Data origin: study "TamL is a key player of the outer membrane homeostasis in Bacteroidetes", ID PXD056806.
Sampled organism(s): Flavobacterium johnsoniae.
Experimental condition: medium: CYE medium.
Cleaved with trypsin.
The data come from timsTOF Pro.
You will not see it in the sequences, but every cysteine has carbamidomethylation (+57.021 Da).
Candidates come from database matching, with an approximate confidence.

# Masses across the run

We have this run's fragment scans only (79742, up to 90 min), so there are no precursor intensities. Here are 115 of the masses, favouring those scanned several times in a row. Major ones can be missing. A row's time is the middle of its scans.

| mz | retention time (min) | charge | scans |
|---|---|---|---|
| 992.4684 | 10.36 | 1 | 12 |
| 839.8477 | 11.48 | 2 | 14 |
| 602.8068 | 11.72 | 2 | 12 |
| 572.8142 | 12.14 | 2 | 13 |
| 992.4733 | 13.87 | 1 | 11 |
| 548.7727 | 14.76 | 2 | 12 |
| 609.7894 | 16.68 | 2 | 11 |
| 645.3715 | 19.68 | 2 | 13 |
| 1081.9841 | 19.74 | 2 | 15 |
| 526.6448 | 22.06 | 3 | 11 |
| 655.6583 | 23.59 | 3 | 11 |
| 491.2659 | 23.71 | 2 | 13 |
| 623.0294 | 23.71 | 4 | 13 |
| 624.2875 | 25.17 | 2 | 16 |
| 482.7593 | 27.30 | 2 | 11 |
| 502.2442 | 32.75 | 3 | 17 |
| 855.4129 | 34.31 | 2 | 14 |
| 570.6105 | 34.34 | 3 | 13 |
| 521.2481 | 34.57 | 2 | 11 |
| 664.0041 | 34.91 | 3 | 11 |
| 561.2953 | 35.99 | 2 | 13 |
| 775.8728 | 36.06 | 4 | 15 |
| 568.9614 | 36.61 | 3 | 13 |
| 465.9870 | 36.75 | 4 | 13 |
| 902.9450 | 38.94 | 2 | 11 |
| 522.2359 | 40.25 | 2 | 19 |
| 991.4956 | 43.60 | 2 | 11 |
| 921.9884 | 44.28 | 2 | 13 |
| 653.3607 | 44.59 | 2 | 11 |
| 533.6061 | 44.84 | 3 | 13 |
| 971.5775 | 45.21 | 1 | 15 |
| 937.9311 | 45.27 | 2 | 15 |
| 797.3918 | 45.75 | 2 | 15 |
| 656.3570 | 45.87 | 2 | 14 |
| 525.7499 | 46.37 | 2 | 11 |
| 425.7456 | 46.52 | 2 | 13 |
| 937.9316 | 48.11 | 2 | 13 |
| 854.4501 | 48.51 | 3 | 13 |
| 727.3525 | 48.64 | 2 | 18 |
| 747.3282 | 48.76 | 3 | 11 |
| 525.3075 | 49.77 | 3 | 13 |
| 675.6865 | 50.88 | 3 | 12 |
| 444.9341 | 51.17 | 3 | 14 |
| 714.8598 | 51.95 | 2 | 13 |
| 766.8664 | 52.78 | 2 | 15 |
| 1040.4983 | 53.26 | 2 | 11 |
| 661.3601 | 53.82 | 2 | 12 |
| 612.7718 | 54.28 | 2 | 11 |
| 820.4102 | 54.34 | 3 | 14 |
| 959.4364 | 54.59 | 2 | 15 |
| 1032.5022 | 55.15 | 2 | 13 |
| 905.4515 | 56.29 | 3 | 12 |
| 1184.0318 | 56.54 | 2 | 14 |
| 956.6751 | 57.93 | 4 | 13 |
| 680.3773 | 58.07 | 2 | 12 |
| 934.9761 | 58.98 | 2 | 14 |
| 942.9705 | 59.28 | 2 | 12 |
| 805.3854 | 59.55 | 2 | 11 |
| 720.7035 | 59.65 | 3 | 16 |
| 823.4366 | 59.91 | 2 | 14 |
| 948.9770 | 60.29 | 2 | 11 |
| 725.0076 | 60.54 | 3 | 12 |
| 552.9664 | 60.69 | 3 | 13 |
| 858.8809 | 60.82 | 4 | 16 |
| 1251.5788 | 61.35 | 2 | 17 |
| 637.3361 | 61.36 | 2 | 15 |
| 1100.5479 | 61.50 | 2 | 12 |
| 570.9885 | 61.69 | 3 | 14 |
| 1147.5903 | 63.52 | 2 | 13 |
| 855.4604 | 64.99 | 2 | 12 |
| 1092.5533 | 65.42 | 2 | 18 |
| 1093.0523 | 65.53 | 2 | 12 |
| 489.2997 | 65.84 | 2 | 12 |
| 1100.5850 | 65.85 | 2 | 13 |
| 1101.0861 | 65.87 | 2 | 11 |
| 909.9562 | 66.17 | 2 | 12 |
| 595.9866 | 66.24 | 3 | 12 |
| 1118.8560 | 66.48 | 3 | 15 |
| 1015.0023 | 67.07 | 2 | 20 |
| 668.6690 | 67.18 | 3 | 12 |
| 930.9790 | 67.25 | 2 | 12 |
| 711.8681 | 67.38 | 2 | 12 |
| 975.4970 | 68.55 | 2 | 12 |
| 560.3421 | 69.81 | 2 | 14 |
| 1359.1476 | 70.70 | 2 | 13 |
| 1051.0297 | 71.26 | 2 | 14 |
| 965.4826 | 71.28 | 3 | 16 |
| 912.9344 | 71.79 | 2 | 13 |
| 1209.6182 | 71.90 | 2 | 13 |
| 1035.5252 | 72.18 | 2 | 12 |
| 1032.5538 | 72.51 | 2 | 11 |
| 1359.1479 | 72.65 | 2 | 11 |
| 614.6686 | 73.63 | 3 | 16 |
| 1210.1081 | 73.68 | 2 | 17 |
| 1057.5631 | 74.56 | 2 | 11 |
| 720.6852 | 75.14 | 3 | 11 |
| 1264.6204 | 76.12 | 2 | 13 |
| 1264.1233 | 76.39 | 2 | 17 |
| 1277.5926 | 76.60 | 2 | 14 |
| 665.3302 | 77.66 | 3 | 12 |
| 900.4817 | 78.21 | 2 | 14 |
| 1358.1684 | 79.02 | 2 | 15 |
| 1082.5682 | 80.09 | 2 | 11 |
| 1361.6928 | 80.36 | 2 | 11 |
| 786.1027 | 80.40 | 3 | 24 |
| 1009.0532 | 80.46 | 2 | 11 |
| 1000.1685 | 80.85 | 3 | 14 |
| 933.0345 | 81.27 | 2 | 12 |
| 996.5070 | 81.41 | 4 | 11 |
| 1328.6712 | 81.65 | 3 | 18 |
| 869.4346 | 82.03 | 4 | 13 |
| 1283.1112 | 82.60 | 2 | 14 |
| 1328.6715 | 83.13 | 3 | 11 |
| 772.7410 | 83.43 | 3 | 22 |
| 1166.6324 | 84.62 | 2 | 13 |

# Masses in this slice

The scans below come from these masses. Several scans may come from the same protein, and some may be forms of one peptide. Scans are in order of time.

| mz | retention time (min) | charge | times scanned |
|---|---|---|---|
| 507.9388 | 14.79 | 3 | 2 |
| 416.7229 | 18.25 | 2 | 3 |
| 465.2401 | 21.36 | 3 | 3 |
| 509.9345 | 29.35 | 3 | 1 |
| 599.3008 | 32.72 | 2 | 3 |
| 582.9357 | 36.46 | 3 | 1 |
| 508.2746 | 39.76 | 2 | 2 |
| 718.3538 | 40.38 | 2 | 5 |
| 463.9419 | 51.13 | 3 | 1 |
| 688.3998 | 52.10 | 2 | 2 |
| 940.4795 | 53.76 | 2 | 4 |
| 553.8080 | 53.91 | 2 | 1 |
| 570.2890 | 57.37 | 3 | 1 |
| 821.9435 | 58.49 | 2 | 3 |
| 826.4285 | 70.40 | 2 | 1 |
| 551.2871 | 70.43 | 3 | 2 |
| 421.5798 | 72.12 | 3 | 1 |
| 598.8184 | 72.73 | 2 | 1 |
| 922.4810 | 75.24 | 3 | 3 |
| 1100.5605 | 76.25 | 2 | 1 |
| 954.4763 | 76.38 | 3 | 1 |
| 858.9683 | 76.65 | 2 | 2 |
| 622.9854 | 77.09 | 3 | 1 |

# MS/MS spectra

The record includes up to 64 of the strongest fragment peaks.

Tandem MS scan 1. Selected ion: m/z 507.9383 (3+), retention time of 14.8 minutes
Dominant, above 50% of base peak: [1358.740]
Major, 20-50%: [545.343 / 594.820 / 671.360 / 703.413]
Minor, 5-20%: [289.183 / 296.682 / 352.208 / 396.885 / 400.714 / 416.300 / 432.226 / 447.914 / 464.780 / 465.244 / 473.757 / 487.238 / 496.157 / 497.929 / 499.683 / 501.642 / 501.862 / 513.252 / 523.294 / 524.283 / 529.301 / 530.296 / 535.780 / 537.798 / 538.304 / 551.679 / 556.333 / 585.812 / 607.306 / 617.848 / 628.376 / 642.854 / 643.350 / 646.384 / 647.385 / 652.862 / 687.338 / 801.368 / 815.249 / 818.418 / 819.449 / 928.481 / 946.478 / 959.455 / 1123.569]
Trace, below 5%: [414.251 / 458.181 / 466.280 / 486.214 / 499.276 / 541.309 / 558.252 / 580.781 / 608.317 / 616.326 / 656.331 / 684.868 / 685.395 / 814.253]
Peak identities:
* 416.300 = y3
* 545.343 = y4
* 646.384 = y5
* 703.413 = y6
* 352.208 = y6++
* 946.478 = y8
* 473.757 = y8++
* 537.798 = y9++
* 594.820 = y10++
* 396.885 = y10+++
* 1358.740 = y12
* 628.376 = y5-H2O
* 685.395 = y6-H2O
* 400.714 = y7-H2O++
* 928.481 = y8-H2O
* 465.244 = y8-NH3++
* 585.812 = y10-H2O++
* 642.854 = y11-NH3++
* 671.360 = y12-NH3++
* 687.338 = b6-NH3
* 959.455 = b9-H2O
* 643.350 = y11-NH3++ iso1
Best match: YGLNKQDGTELRK
Probability correct: 99%
Lower-ranked matches: n/a
Protein: DUF3078 domain-containing protein (Fjoh_1522, A5FJS1)

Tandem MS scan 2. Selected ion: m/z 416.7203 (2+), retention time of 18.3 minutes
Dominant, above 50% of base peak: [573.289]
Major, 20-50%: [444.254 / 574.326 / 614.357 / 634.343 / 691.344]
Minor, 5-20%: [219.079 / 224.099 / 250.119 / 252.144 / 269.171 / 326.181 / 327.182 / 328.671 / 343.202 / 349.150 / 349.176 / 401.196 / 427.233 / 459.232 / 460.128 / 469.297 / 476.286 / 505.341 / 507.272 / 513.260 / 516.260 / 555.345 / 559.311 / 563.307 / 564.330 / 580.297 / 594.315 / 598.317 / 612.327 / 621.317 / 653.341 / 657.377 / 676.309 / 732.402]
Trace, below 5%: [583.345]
Peak identities:
* 444.254 = y4
* 614.357 = y6
* 219.079 = b2
* 427.233 = y4-NH3
Best match: AM[+15.9949]GLAPTR
Probability correct: 90%
Lower-ranked matches: n/a
Protein: Quinol:cytochrome c oxidoreductase membrane protein (SAMN05444388_101278, A0A1M5G713)

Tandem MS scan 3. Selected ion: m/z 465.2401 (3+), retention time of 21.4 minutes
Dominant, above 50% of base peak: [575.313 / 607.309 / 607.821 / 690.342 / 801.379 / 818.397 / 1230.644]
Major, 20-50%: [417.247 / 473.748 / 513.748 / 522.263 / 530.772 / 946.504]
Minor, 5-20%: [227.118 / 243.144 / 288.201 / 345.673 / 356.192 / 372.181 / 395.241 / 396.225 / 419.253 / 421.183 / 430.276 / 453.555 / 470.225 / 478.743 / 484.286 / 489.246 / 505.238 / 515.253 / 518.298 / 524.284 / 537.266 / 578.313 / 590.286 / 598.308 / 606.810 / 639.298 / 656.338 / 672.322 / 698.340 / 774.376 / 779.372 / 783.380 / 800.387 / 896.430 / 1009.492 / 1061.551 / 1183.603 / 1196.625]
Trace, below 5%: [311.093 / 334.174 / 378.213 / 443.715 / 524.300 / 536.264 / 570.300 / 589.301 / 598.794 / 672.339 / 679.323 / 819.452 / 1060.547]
Against scan 1, the neutral mass is about 128.09 Da lighter. Moved by the same mass: scan 1's y3 to 288.201 (y2 here), y4 to 417.247 (y3 here), y5 to 518.298 (y4 here), y6 to 575.313 (y5 here), y8 to 818.397 (y7 here).
Peak identities:
* 288.201 = y2
* 417.247 = y3
* 518.298 = y4
* 575.313 = y5
* 690.342 = y6
* 345.673 = y6++
* 818.397 = y7
* 946.504 = y8
* 473.748 = y8++
* 1060.547 = y9
* 530.772 = y9++
* 1230.644 = y11
* 334.174 = b3
* 489.246 = b9++
* 672.339 = y6-H2O
* 800.387 = y7-H2O
* 522.263 = y9-NH3++
* 578.313 = y10-H2O++
* 606.810 = y11-H2O++
* 607.309 = y11-NH3++
* 801.379 = b7-H2O
* 243.144 = int(NK)
* 484.286 = int(LNKQ)
Best match: YGLNKQDGTELR
Probability correct: 99%
Lower-ranked matches: n/a
Protein: DUF3078 domain-containing protein (Fjoh_1522, A5FJS1)

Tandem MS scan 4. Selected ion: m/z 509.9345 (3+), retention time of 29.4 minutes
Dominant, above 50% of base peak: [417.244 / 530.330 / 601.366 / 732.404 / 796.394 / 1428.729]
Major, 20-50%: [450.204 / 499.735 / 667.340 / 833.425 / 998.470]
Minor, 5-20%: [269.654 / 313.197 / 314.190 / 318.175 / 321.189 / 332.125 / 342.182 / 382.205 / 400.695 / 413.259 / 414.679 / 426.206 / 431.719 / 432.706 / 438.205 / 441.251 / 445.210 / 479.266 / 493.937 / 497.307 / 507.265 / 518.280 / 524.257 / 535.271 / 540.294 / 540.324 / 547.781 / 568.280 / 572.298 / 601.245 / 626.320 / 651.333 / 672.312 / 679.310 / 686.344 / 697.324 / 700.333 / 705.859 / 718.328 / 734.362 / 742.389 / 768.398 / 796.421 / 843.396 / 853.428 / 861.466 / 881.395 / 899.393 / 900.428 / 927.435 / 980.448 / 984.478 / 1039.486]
Peak identities:
* 318.175 = y3
* 417.244 = y4
* 530.330 = y5
* 601.366 = y6
* 732.404 = y7
* 861.466 = y8
* 686.344 = y12++
* 1428.729 = y13
* 313.197 = b3
* 441.251 = b4
* 269.654 = b5++
* 667.340 = b6
* 796.394 = b7
* 927.435 = b8
* 998.470 = b9
* 499.735 = b9++
* 535.271 = y10-H2O++
* 705.859 = y13-H2O++
* 980.448 = b9-H2O
* 413.259 = a4
* 768.398 = a7
* 332.125 = int(EMA)
* 445.210 = int(EMAI)
Best match: VGRQPEEMAIVGNK
Probability correct: 99%
Lower-ranked matches: n/a
Protein: DNA-binding beta-propeller fold protein YncE (SAMN05444388_10112, A0A1M5FMB6)

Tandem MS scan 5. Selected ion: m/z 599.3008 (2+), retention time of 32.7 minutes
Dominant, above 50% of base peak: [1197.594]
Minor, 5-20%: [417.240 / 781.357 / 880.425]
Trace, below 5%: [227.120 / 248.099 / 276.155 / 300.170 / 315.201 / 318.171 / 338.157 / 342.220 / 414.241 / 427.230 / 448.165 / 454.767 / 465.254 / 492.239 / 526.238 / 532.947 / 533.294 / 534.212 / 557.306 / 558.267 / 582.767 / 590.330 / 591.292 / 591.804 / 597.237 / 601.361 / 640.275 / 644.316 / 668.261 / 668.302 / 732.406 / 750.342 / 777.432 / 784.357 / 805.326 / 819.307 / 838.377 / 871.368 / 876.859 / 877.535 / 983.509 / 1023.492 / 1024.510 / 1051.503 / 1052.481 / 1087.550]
Peak identities:
* 318.171 = y3
* 417.240 = y4
* 601.361 = y6
* 732.406 = y7
* 597.237 = b5
* 668.261 = b6
* 781.357 = b7
* 880.425 = b8
* 1051.503 = b10
* 640.275 = a6
* 1023.492 = a10
* 1197.594 = precursor
Best match: QPE[-18.0106]EMAIVGNK
Probability correct: 40%
Lower-ranked matches: QPEE[-18.0106]MAIVGNK (prob. 40%)
Protein: DNA-binding beta-propeller fold protein YncE (SAMN05444388_10112, A0A1M5FMB6)

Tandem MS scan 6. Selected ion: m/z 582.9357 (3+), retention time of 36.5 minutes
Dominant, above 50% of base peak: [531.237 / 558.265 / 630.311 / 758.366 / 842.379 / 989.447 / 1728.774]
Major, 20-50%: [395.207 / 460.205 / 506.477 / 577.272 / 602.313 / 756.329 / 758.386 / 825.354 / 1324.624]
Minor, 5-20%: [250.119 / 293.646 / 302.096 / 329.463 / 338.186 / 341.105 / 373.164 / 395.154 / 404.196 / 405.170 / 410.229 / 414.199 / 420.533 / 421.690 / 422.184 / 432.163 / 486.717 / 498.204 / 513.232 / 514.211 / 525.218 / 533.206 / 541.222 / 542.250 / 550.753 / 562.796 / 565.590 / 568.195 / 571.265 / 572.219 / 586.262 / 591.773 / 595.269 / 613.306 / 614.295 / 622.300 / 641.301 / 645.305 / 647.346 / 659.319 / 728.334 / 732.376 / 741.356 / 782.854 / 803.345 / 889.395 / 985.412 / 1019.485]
Peak identities:
* 338.186 = y2
* 395.207 = y3
* 558.265 = y4
* 659.319 = y5
* 728.334 = y6
* 842.379 = y7
* 421.690 = y7++
* 989.447 = y8
* 460.205 = b4
* 531.237 = b5
* 630.311 = b6
* 758.366 = b7
* 1019.485 = b9
* 595.269 = b11++
* 641.301 = y5-H2O
* 825.354 = y7-NH3
* 486.717 = y8-NH3++
* 550.753 = y9-NH3++
* 513.232 = b5-H2O
* 514.211 = b5-NH3
* 741.356 = b7-NH3
* 586.262 = b11-H2O++
* 602.313 = a6
* 577.272 = precursor-NH3+++
* 302.096 = int(DDA)
* 414.199 = int(DAVQ)
Best match: KTDDAVQFNS[-18.0106]TYGYR
Probability correct: 75%
Lower-ranked matches: KTDDAVQFNST[-18.0106]YGYR (prob. 15%)
Protein: DUF3078 domain-containing protein (Fjoh_1522, A5FJS1)

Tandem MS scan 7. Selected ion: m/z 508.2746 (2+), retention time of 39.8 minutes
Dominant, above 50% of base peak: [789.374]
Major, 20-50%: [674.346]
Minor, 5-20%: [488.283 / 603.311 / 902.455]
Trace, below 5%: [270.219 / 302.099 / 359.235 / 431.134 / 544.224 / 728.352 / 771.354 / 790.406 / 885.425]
Peak identities:
* 359.235 = y3
* 488.283 = y4
* 603.311 = y5
* 674.346 = y6
* 789.374 = y7
* 902.455 = y8
* 771.354 = y7-H2O
* 885.425 = y8-NH3
* 302.099 = int(DAD)
Best match: IIDADELAR
Probability correct: 99%
Lower-ranked matches: n/a
Protein: Acetyl-coenzyme A carboxylase carboxyl transferase subunit beta (accD, A5FJY2)

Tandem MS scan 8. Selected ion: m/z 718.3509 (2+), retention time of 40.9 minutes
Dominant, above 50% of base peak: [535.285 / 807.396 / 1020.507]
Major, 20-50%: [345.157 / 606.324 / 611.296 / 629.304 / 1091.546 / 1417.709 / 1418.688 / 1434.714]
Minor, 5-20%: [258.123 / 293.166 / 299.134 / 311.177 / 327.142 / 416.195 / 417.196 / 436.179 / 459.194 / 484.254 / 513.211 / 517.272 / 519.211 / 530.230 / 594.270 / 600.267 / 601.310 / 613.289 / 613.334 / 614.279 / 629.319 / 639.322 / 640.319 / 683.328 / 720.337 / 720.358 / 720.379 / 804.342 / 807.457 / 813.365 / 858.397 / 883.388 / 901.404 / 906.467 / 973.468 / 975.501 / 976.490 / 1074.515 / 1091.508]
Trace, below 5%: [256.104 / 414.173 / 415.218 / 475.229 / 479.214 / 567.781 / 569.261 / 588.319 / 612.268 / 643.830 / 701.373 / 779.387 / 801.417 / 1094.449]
Peak identities:
* 535.285 = y5
* 606.324 = y6
* 720.358 = y7
* 807.396 = y8
* 906.467 = y9
* 1020.507 = y10
* 1091.546 = y11
* 639.322 = y12++
* 345.157 = b3
* 416.195 = b4
* 530.230 = b5
* 629.304 = b6
* 901.404 = b9
* 1074.515 = y11-NH3
* 327.142 = b3-H2O
* 513.211 = b5-NH3
* 611.296 = b6-H2O
* 612.268 = b6-NH3
* 813.365 = b8-NH3
* 601.310 = a6
* 258.123 = int(WA)
* 459.194 = int(SWAN)
Best match: ASWANVSNAPGAYK
Probability correct: 99%
Lower-ranked matches: n/a
Protein: TonB-linked outer membrane protein, SusC/RagA family (SAMN05444388_10231, A0A1M5IDF3)

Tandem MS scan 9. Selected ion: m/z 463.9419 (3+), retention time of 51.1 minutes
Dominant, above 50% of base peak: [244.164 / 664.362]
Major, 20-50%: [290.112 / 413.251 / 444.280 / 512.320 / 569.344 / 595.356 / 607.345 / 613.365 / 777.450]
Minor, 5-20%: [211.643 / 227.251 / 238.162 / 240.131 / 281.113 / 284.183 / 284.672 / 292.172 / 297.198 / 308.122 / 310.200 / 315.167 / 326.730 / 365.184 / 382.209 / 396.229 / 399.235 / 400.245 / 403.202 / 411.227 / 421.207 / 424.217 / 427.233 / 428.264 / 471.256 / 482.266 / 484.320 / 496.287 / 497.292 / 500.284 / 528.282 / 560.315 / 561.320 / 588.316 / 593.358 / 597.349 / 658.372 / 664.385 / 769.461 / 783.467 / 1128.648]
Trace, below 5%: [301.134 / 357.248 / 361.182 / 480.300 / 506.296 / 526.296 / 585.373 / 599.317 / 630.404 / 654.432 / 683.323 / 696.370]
Peak identities:
* 244.164 = y2
* 357.248 = y3
* 496.287 = y9++
* 399.235 = b3
* 512.320 = b4
* 769.461 = b7
* 382.209 = b3-NH3
* 1128.648 = b10-H2O
* 484.320 = a4
Best match: LREISLGYTIPK
Probability correct: 90%
Lower-ranked matches: n/a
Protein: a variant or close relative of TonB-linked outer membrane protein, SusC/RagA family (SAMN05444388_10231, A0A1M5IDF3)

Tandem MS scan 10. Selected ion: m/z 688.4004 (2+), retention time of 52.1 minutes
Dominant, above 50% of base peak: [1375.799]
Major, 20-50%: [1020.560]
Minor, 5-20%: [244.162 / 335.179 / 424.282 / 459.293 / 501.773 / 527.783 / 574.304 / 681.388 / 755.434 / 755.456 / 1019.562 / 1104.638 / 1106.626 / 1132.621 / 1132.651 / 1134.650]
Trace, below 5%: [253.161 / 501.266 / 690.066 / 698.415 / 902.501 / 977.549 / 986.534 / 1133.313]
Peak identities:
* 244.162 = y2
* 977.549 = y9
* 1106.626 = y10
* 698.415 = b6
* 755.434 = b7
* 1019.562 = b9
* 1132.651 = b10
* 253.161 = b2-NH3
* 681.388 = b6-NH3
* 501.266 = b9-H2O++
* 501.773 = b9-NH3++
* 1104.638 = a10
Best match: LREVSLGYTIPK
Probability correct: 99%
Lower-ranked matches: n/a
Protein: TonB-linked outer membrane protein, SusC/RagA family (SAMN05444388_10231, A0A1M5IDF3)

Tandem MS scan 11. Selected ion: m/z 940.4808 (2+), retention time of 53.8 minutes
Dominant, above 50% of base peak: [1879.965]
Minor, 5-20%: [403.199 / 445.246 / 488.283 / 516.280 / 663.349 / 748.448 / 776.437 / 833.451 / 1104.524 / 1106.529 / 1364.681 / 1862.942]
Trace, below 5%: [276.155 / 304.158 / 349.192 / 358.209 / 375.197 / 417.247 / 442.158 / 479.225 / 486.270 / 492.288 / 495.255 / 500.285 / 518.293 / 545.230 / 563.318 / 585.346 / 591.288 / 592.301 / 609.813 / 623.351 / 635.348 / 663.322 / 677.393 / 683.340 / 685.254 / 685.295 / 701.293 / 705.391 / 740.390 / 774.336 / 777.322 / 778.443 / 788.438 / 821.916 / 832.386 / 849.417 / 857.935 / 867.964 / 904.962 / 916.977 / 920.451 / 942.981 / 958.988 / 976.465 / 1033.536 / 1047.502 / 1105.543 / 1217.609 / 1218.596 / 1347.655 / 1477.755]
Peak identities:
* 276.155 = y2
* 518.293 = y4
* 976.465 = y9
* 1047.502 = y10
* 1104.524 = y11
* 1217.609 = y12
* 1364.681 = y13
* 1477.755 = y14
* 904.962 = y17++
* 403.199 = b4
* 516.280 = b5
* 663.349 = b6
* 776.437 = b7
* 833.451 = b8
* 500.285 = y4-H2O
* 1347.655 = y13-NH3
* 488.283 = a5
* 445.246 = int(PAYI)
* 495.255 = int(AYIF)
* 705.391 = int(PAYIFL)
Best match: APAYIFLGAGAENSNKEK
Probability correct: 99%
Lower-ranked matches: n/a
Protein: DUF3078 domain-containing protein (Fjoh_1522, A5FJS1)

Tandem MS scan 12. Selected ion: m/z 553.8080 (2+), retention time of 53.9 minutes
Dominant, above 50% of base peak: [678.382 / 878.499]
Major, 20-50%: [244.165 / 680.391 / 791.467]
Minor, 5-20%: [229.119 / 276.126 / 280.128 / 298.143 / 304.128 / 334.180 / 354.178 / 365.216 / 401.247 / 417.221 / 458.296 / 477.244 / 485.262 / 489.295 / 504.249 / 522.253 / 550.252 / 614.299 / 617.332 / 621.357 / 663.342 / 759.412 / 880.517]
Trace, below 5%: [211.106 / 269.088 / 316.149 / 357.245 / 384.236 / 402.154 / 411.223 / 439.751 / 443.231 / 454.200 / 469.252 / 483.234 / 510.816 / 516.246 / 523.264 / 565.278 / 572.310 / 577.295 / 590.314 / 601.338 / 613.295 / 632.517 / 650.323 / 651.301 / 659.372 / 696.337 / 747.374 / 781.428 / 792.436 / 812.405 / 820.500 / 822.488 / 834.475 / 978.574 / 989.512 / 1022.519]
Peak identities:
* 244.165 = y2
* 357.245 = y3
* 458.296 = y4
* 621.357 = y5
* 678.382 = y6
* 791.467 = y7
* 878.499 = y8
* 439.751 = y8++
* 489.295 = y9++
* 229.119 = b2
* 316.149 = b3
* 211.106 = b2-H2O
* 298.143 = b3-H2O
* 411.223 = b4-H2O
Best match: EVSLGYTIPK
Probability correct: 99%
Lower-ranked matches: n/a
Protein: TonB-linked outer membrane protein, SusC/RagA family (SAMN05444388_10231, A0A1M5IDF3)

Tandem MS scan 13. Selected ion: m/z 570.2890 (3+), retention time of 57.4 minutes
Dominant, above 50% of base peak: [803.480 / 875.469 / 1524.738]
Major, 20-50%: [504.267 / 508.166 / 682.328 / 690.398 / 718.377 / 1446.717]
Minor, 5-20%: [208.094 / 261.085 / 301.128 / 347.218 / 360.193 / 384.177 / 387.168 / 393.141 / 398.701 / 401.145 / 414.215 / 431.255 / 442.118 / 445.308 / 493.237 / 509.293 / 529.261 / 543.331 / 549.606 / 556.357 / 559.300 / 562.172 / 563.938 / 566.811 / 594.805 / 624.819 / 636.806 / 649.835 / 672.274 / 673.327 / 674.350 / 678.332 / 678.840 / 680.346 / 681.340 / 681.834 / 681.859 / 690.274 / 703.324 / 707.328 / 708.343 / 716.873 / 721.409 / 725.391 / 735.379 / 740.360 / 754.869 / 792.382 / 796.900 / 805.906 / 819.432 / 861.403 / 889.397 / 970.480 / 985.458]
Peak identities:
* 445.308 = y4
* 690.398 = y6
* 803.480 = y7
* 509.293 = y9++
* 566.811 = y10++
* 681.340 = y12++
* 1524.738 = y13
* 393.141 = int(YND)
* 508.166 = int(YNDD)
Best match: AIYNDDDVLMNAVKK
Probability correct: 99%
Lower-ranked matches: n/a
Protein: Quinol:cytochrome c oxidoreductase membrane protein (SAMN05444388_101278, A0A1M5G713)

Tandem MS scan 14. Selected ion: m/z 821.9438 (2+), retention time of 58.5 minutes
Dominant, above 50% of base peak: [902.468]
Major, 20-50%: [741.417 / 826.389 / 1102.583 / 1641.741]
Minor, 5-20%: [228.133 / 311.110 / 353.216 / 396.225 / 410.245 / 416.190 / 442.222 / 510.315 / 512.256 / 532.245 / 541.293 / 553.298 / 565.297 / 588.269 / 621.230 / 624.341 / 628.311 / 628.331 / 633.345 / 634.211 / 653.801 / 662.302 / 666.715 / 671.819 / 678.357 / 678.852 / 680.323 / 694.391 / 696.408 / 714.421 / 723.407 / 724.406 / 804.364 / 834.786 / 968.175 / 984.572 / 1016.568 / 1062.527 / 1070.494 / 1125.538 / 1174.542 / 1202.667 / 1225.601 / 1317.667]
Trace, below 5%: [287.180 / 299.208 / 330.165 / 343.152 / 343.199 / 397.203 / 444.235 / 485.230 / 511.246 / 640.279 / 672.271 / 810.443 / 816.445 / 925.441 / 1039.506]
Peak identities:
* 902.468 = y10
* 1102.583 = y12
* 228.133 = b3
* 442.222 = b5
* 541.293 = b6
* 628.331 = b7
* 741.417 = b8
* 723.407 = b8-H2O
Best match: VAGVDVSIPATGVGGSTR
Probability correct: 90%
Lower-ranked matches: n/a
Protein: TonB-linked outer membrane protein, SusC/RagA family (SAMN05444388_10231, A0A1M5IDF3)

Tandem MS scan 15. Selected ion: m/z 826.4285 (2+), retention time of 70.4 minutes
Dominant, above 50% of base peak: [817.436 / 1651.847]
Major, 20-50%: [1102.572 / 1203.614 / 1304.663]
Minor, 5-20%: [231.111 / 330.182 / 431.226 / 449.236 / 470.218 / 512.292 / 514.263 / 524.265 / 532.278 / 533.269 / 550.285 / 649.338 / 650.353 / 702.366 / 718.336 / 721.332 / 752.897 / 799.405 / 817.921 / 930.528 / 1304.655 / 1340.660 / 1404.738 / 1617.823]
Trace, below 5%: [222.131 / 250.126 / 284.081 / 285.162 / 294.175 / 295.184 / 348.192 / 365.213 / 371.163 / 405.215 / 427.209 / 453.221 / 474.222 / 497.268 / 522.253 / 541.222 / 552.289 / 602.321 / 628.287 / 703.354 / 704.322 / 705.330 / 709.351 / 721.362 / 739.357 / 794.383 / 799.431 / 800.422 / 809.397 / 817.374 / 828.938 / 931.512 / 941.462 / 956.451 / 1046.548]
Peak identities:
* 294.175 = y2
* 365.213 = y3
* 512.292 = y4
* 649.338 = y5
* 817.436 = y7
* 930.528 = y8
* 1102.572 = y10
* 1203.614 = y11
* 602.321 = y11++
* 1304.663 = y12
* 702.366 = y13++
* 752.897 = y14++
* 348.192 = b3
* 449.236 = b4
* 550.285 = b5
* 703.354 = y6-NH3
* 800.422 = y7-NH3
* 514.263 = y9-H2O++
* 231.111 = b2-H2O
* 330.182 = b3-H2O
* 431.226 = b4-H2O
* 532.278 = b5-H2O
* 704.322 = b7-H2O
* 1340.660 = b13-H2O
* 817.921 = precursor-NH3++
* 1651.847 = precursor
* 427.209 = int(AHFA)
* 453.221 = int(PAHF)
* 524.265 = int(PAHFA)
Best match: FTVTTGDIPAHFAFK
Probability correct: 99%
Lower-ranked matches: n/a
Protein: DNA-binding beta-propeller fold protein YncE (SAMN05444388_10112, A0A1M5FMB6)

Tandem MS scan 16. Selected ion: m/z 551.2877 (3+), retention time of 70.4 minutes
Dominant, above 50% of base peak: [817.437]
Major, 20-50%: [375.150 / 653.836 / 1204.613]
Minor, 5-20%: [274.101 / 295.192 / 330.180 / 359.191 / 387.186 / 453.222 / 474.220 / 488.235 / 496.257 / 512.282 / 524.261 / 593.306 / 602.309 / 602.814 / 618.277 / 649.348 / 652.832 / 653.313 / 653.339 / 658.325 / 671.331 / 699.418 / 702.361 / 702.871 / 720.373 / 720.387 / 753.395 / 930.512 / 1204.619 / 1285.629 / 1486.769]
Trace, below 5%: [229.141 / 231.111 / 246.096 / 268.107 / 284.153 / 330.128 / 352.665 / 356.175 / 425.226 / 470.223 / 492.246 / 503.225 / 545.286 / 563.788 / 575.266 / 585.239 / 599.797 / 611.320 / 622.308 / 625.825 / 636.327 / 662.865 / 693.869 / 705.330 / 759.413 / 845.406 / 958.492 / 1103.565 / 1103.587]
Same neutral mass as scan 15, in a different charge state and at about the same time. Shared peaks include scan 15's y4, y5, y7, y8, y11++ and y13++.
Peak identities:
* 512.282 = y4
* 649.348 = y5
* 720.387 = y6
* 817.437 = y7
* 930.512 = y8
* 602.309 = y11++
* 652.832 = y12++
* 702.361 = y13++
* 593.306 = y11-H2O++
* 693.869 = y13-NH3++
* 1486.769 = y14-H2O
* 231.111 = b2-H2O
* 330.180 = b3-H2O
* 545.286 = precursor-H2O+++
* 274.101 = int(TGD)
* 359.191 = int(VTTG)
* 375.150 = int(TTGD)
* 387.186 = int(TGDI)
* 453.222 = int(PAHF)
* 524.261 = int(PAHFA)
* 671.331 = int(PAHFAF)
* 602.814 = y11++ iso1
* 653.339 = y12++ iso1
* 653.836 = y12++ iso2
Best match: FTVTTGDIPAHFAFK
Probability correct: 99%
Lower-ranked matches: n/a
Protein: DNA-binding beta-propeller fold protein YncE (SAMN05444388_10112, A0A1M5FMB6)

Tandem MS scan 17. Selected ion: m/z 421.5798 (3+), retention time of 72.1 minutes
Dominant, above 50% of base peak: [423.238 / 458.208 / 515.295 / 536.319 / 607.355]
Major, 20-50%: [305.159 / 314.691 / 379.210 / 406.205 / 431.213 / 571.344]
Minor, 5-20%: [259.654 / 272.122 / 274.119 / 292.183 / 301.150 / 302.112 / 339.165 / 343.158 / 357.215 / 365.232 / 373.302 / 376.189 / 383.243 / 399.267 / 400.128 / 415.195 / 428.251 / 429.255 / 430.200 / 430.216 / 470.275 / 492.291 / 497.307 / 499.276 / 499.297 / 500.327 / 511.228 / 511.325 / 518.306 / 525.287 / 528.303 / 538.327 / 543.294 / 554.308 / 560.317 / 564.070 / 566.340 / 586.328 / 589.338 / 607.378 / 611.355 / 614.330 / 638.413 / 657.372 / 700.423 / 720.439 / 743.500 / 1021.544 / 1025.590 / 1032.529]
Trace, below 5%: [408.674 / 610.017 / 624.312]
Peak identities:
* 423.238 = y3
* 536.319 = y4
* 607.355 = y5
* 720.439 = y6
* 1021.544 = y8
* 357.215 = b3
* 543.294 = b4
* 305.159 = y2-NH3
* 406.205 = y3-NH3
* 518.306 = y4-H2O
* 259.654 = y4-H2O++
* 589.338 = y5-H2O
* 525.287 = b4-H2O
* 515.295 = a4
* 415.195 = int(DWI)
Best match: LKDWIALTFR
Probability correct: 99%
Lower-ranked matches: n/a
Protein: TonB-linked outer membrane protein, SusC/RagA family (SAMN05444388_10231, A0A1M5IDF3)

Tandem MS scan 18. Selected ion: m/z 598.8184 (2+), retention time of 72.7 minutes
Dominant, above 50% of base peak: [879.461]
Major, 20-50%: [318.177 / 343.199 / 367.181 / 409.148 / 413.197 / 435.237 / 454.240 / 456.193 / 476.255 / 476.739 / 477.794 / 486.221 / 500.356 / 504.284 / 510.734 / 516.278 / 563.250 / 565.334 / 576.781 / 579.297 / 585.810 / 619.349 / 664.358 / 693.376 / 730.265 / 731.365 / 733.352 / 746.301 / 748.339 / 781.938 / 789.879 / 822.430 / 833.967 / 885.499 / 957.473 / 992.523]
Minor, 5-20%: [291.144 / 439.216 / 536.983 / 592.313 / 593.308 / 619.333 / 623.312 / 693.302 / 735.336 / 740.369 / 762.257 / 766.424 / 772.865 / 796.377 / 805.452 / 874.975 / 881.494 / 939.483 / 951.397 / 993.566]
Peak identities:
* 822.430 = y8
* 879.461 = y9
* 992.523 = y10
* 318.177 = b3
* 579.297 = b6
* 516.278 = y11-H2O++
Best match: FGLGGFTEALGK
Probability correct: 90%
Lower-ranked matches: n/a
Protein: NADP-dependent 3-hydroxy acid dehydrogenase YdfG (SAMN05444388_11850, A0A1M5VLX0)

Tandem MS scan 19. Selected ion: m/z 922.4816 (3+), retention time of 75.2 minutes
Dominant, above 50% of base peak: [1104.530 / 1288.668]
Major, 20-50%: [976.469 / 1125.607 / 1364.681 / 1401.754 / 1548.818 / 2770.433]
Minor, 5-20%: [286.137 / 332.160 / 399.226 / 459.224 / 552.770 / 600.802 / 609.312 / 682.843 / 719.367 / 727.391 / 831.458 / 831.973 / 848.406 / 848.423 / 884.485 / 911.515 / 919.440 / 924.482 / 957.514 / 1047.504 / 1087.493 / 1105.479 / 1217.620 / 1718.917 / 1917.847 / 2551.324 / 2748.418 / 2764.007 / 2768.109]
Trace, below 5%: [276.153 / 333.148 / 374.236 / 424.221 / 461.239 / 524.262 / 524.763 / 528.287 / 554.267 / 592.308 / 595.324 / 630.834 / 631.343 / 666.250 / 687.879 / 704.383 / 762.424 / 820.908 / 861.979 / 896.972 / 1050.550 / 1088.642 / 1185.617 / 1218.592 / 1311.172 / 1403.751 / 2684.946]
Compared with scan 11, the neutral mass is about 885.48 Da heavier. Shared peaks include that scan's y2, y9, y10, y11, y12 and y13. Shifted by that mass: scan 11's b4 to 1288.668 (b12 here), b5 to 1401.754 (b13 here), b6 to 1548.818 (b14 here), b8 to 1718.917 (b16 here).
Peak identities:
* 276.153 = y2
* 719.367 = y6
* 848.406 = y7
* 919.440 = y8
* 976.469 = y9
* 1047.504 = y10
* 524.262 = y10++
* 1104.530 = y11
* 552.770 = y11++
* 1217.620 = y12
* 609.312 = y12++
* 1364.681 = y13
* 682.843 = y13++
* 820.908 = y15++
* 2551.324 = y24
* 286.137 = b3
* 399.226 = b4
* 957.514 = b9
* 1125.607 = b11
* 1288.668 = b12
* 1401.754 = b13
* 1548.818 = b14
* 831.458 = b15++
* 1718.917 = b16
* 1087.493 = y11-NH3
* 600.802 = y12-NH3++
* 332.160 = int(PAY)
* 424.221 = int(YIF)
* 592.308 = int(PAYIF)
* 524.763 = y10++ iso1
Best match: DVAISRPFAPAYIFLGAGAENSNKEK
Probability correct: 99%
Lower-ranked matches: n/a
Protein: DUF3078 domain-containing protein (Fjoh_1522, A5FJS1)

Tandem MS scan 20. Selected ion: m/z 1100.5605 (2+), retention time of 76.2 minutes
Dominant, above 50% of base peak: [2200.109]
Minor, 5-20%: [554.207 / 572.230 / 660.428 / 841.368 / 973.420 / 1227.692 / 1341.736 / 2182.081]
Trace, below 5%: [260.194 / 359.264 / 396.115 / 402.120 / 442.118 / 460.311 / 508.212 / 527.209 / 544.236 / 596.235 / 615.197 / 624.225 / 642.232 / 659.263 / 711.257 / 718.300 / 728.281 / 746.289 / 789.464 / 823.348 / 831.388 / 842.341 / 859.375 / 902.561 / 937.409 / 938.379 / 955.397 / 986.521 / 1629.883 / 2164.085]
Peak identities:
* 260.194 = y2
* 359.264 = y3
* 460.311 = y4
* 660.428 = y6
* 789.464 = y7
* 902.561 = y8
* 1227.692 = y11
* 1341.736 = y12
* 402.120 = b4
* 572.230 = b6
* 659.263 = b7
* 746.289 = b8
* 859.375 = b9
* 973.420 = b10
* 442.118 = b5-NH3
* 642.232 = b7-NH3
* 728.281 = b8-H2O
* 841.368 = b9-H2O
* 842.341 = b9-NH3
* 955.397 = b10-H2O
* 544.236 = a6
* 718.300 = a8
* 831.388 = a9
* 2200.109 = precursor
Best match: DNGDGISSINPNNIESLTVLK
Probability correct: 99%
Lower-ranked matches: n/a
Protein: TonB-linked outer membrane protein, SusC/RagA family (SAMN05444388_10231, A0A1M5IDF3)

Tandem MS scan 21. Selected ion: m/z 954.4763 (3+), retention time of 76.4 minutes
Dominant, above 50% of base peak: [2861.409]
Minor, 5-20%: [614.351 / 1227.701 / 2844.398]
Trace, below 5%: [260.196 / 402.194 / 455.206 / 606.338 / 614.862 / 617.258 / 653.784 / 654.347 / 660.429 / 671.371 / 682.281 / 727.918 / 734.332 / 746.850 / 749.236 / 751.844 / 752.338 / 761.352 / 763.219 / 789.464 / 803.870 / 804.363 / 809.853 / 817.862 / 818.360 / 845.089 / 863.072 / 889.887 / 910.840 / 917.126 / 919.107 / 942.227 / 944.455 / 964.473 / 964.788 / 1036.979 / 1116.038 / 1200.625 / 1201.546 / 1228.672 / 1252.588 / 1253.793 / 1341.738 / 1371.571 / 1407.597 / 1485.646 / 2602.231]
Relative to scan 20, this peptide measures about 661.30 Da heavier. Shared peaks include that scan's y2, y6, y7, y11 and y12. Shifted by that mass: that scan's b8 to 1407.597 (b13 here).
Peak identities:
* 260.196 = y2
* 660.429 = y6
* 789.464 = y7
* 1227.701 = y11
* 614.351 = y11++
* 1341.738 = y12
* 671.371 = y12++
* 727.918 = y13++
* 617.258 = b11++
* 1407.597 = b13
* 817.862 = b15++
* 1036.979 = b19++
* 1201.546 = b22++
* 2602.231 = b24
* 751.844 = b14-H2O++
* 752.338 = b14-NH3++
* 2861.409 = precursor
* 818.360 = b15++ iso1
Best match: WFDGRDNGDGISSINPNNIESLTVLK
Probability correct: 90%
Lower-ranked matches: n/a
Protein: TonB-linked outer membrane protein, SusC/RagA family (SAMN05444388_10231, A0A1M5IDF3)

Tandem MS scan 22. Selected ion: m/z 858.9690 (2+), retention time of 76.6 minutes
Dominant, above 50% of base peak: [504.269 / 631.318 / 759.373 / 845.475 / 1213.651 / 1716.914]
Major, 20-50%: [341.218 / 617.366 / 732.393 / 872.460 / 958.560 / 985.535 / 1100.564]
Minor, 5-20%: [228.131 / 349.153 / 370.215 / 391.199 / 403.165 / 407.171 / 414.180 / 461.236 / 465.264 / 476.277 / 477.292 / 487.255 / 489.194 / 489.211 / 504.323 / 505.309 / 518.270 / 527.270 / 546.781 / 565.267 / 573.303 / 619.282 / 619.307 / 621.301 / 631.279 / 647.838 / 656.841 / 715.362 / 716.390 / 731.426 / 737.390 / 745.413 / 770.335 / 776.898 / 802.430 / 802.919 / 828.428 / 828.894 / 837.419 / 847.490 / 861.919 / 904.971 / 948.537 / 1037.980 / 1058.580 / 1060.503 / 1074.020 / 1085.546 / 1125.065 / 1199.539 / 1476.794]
Peak identities:
* 631.318 = y5
* 759.373 = y6
* 872.460 = y7
* 985.535 = y8
* 1100.564 = y9
* 1213.651 = y10
* 745.413 = y12++
* 802.430 = y13++
* 228.131 = b2
* 341.218 = b3
* 617.366 = b5
* 732.393 = b6
* 845.475 = b7
* 958.560 = b8
* 487.255 = b4-NH3
* 715.362 = b6-NH3
* 391.199 = int(NLY)
Best match: INLYIDLIQNNDIR
Probability correct: 99%
Lower-ranked matches: n/a
Protein: Acetyl-coenzyme A carboxylase carboxyl transferase subunit beta (accD, A5FJY2)

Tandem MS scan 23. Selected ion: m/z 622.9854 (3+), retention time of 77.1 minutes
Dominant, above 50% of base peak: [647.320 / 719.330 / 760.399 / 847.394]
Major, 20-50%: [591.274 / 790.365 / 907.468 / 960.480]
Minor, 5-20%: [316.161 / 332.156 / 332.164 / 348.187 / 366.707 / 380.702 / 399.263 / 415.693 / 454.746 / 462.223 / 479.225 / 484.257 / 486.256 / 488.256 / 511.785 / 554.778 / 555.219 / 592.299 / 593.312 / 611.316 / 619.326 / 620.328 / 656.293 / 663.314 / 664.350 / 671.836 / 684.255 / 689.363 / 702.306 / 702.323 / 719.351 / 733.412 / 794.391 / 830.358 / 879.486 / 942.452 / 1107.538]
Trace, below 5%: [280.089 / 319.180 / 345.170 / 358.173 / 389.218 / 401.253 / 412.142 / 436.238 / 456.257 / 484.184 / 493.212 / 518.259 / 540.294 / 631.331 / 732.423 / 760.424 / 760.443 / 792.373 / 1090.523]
Peak identities:
* 348.187 = y3
* 462.223 = y4
* 591.274 = y5
* 719.330 = y7
* 790.365 = y8
* 847.394 = y9
* 960.480 = y10
* 1107.538 = y11
* 316.161 = b3
* 484.257 = b5
* 647.320 = b6
* 760.399 = b7
* 907.468 = b8
* 702.306 = y7-NH3
* 830.358 = y9-NH3
* 415.693 = y9-NH3++
* 942.452 = y10-H2O
* 1090.523 = y11-NH3
* 719.351 = y14-NH3++
* 456.257 = a5
* 619.326 = a6
* 389.218 = int(FLGA)
Best match: PFAPAYIFLGAGAENSNK
Probability correct: 99%
Lower-ranked matches: n/a
Protein: DUF3078 domain-containing protein (Fjoh_1522, A5FJS1)

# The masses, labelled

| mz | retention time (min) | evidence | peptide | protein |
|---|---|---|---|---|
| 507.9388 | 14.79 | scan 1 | YGLNKQDGTELRK | DUF3078 domain-containing protein (A5FJS1) |
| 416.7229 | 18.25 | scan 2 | AM[+15.9949]GLAPTR | Quinol:cytochrome c oxidoreductase membrane protein (A0A1M5G713) |
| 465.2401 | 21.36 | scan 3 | YGLNKQDGTELR | DUF3078 domain-containing protein (A5FJS1) |
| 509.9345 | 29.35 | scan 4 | VGRQPEEMAIVGNK | DNA-binding beta-propeller fold protein YncE (A0A1M5FMB6) |
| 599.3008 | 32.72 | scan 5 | QPE[-18.0106]EMAIVGNK (site uncertain) | DNA-binding beta-propeller fold protein YncE (A0A1M5FMB6) |
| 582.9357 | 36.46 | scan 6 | KTDDAVQFNS[-18.0106]TYGYR (site uncertain) | DUF3078 domain-containing protein (A5FJS1) |
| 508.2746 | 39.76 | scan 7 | IIDADELAR | accD |
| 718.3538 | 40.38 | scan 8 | ASWANVSNAPGAYK | TonB-linked outer membrane protein, SusC/RagA family (A0A1M5IDF3) |
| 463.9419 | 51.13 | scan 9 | LREISLGYTIPK | a variant or close relative of TonB-linked outer membrane protein, SusC/RagA family (A0A1M5IDF3) |
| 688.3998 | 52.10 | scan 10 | LREVSLGYTIPK | TonB-linked outer membrane protein, SusC/RagA family (A0A1M5IDF3) |
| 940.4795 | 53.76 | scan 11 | APAYIFLGAGAENSNKEK | DUF3078 domain-containing protein (A5FJS1) |
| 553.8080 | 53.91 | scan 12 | EVSLGYTIPK | TonB-linked outer membrane protein, SusC/RagA family (A0A1M5IDF3) |
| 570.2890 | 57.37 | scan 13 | AIYNDDDVLMNAVKK | Quinol:cytochrome c oxidoreductase membrane protein (A0A1M5G713) |
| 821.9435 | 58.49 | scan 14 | VAGVDVSIPATGVGGSTR | TonB-linked outer membrane protein, SusC/RagA family (A0A1M5IDF3) |
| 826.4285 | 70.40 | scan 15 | FTVTTGDIPAHFAFK | DNA-binding beta-propeller fold protein YncE (A0A1M5FMB6) |
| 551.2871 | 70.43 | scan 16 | FTVTTGDIPAHFAFK | DNA-binding beta-propeller fold protein YncE (A0A1M5FMB6) |
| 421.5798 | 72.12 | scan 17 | LKDWIALTFR | TonB-linked outer membrane protein, SusC/RagA family (A0A1M5IDF3) |
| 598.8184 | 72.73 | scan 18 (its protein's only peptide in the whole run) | FGLGGFTEALGK | NADP-dependent 3-hydroxy acid dehydrogenase YdfG (A0A1M5VLX0) (rests on one peptide) |
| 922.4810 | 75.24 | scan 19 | DVAISRPFAPAYIFLGAGAENSNKEK | DUF3078 domain-containing protein (A5FJS1) |
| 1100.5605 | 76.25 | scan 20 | DNGDGISSINPNNIESLTVLK | TonB-linked outer membrane protein, SusC/RagA family (A0A1M5IDF3) |
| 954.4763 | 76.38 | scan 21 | WFDGRDNGDGISSINPNNIESLTVLK | TonB-linked outer membrane protein, SusC/RagA family (A0A1M5IDF3) |
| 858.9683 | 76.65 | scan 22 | INLYIDLIQNNDIR | accD |
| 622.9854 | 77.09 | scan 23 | PFAPAYIFLGAGAENSNK | DUF3078 domain-containing protein (A5FJS1) |

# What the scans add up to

- Scans 1, 3, 6, 11, 19 and 23: 6 peptides of DUF3078 domain-containing protein (Fjoh_1522, A5FJS1). These scans cover residues 93-119 and 148-173 of its 333 residues.
- Scans 2 and 13: 2 peptides of Quinol:cytochrome c oxidoreductase membrane protein (SAMN05444388_101278, A0A1M5G713). These scans cover residues 8-22 and 45-52 of its 174 residues.
- Scans 4, 5, 15 and 16: 3 peptides of DNA-binding beta-propeller fold protein YncE (SAMN05444388_10112, A0A1M5FMB6). These scans cover residues 176-189 and 363-377 of its 385 residues.
- Scans 7 and 22: 2 peptides of Acetyl-coenzyme A carboxylase carboxyl transferase subunit beta (accD, A5FJY2). These scans cover residues 34-42 and 271-284 of its 284 residues.
- Scans 8, 9, 10, 12, 14, 17, 20 and 21: 8 peptides of TonB-linked outer membrane protein, SusC/RagA family (SAMN05444388_10231, A0A1M5IDF3) or of its close relatives.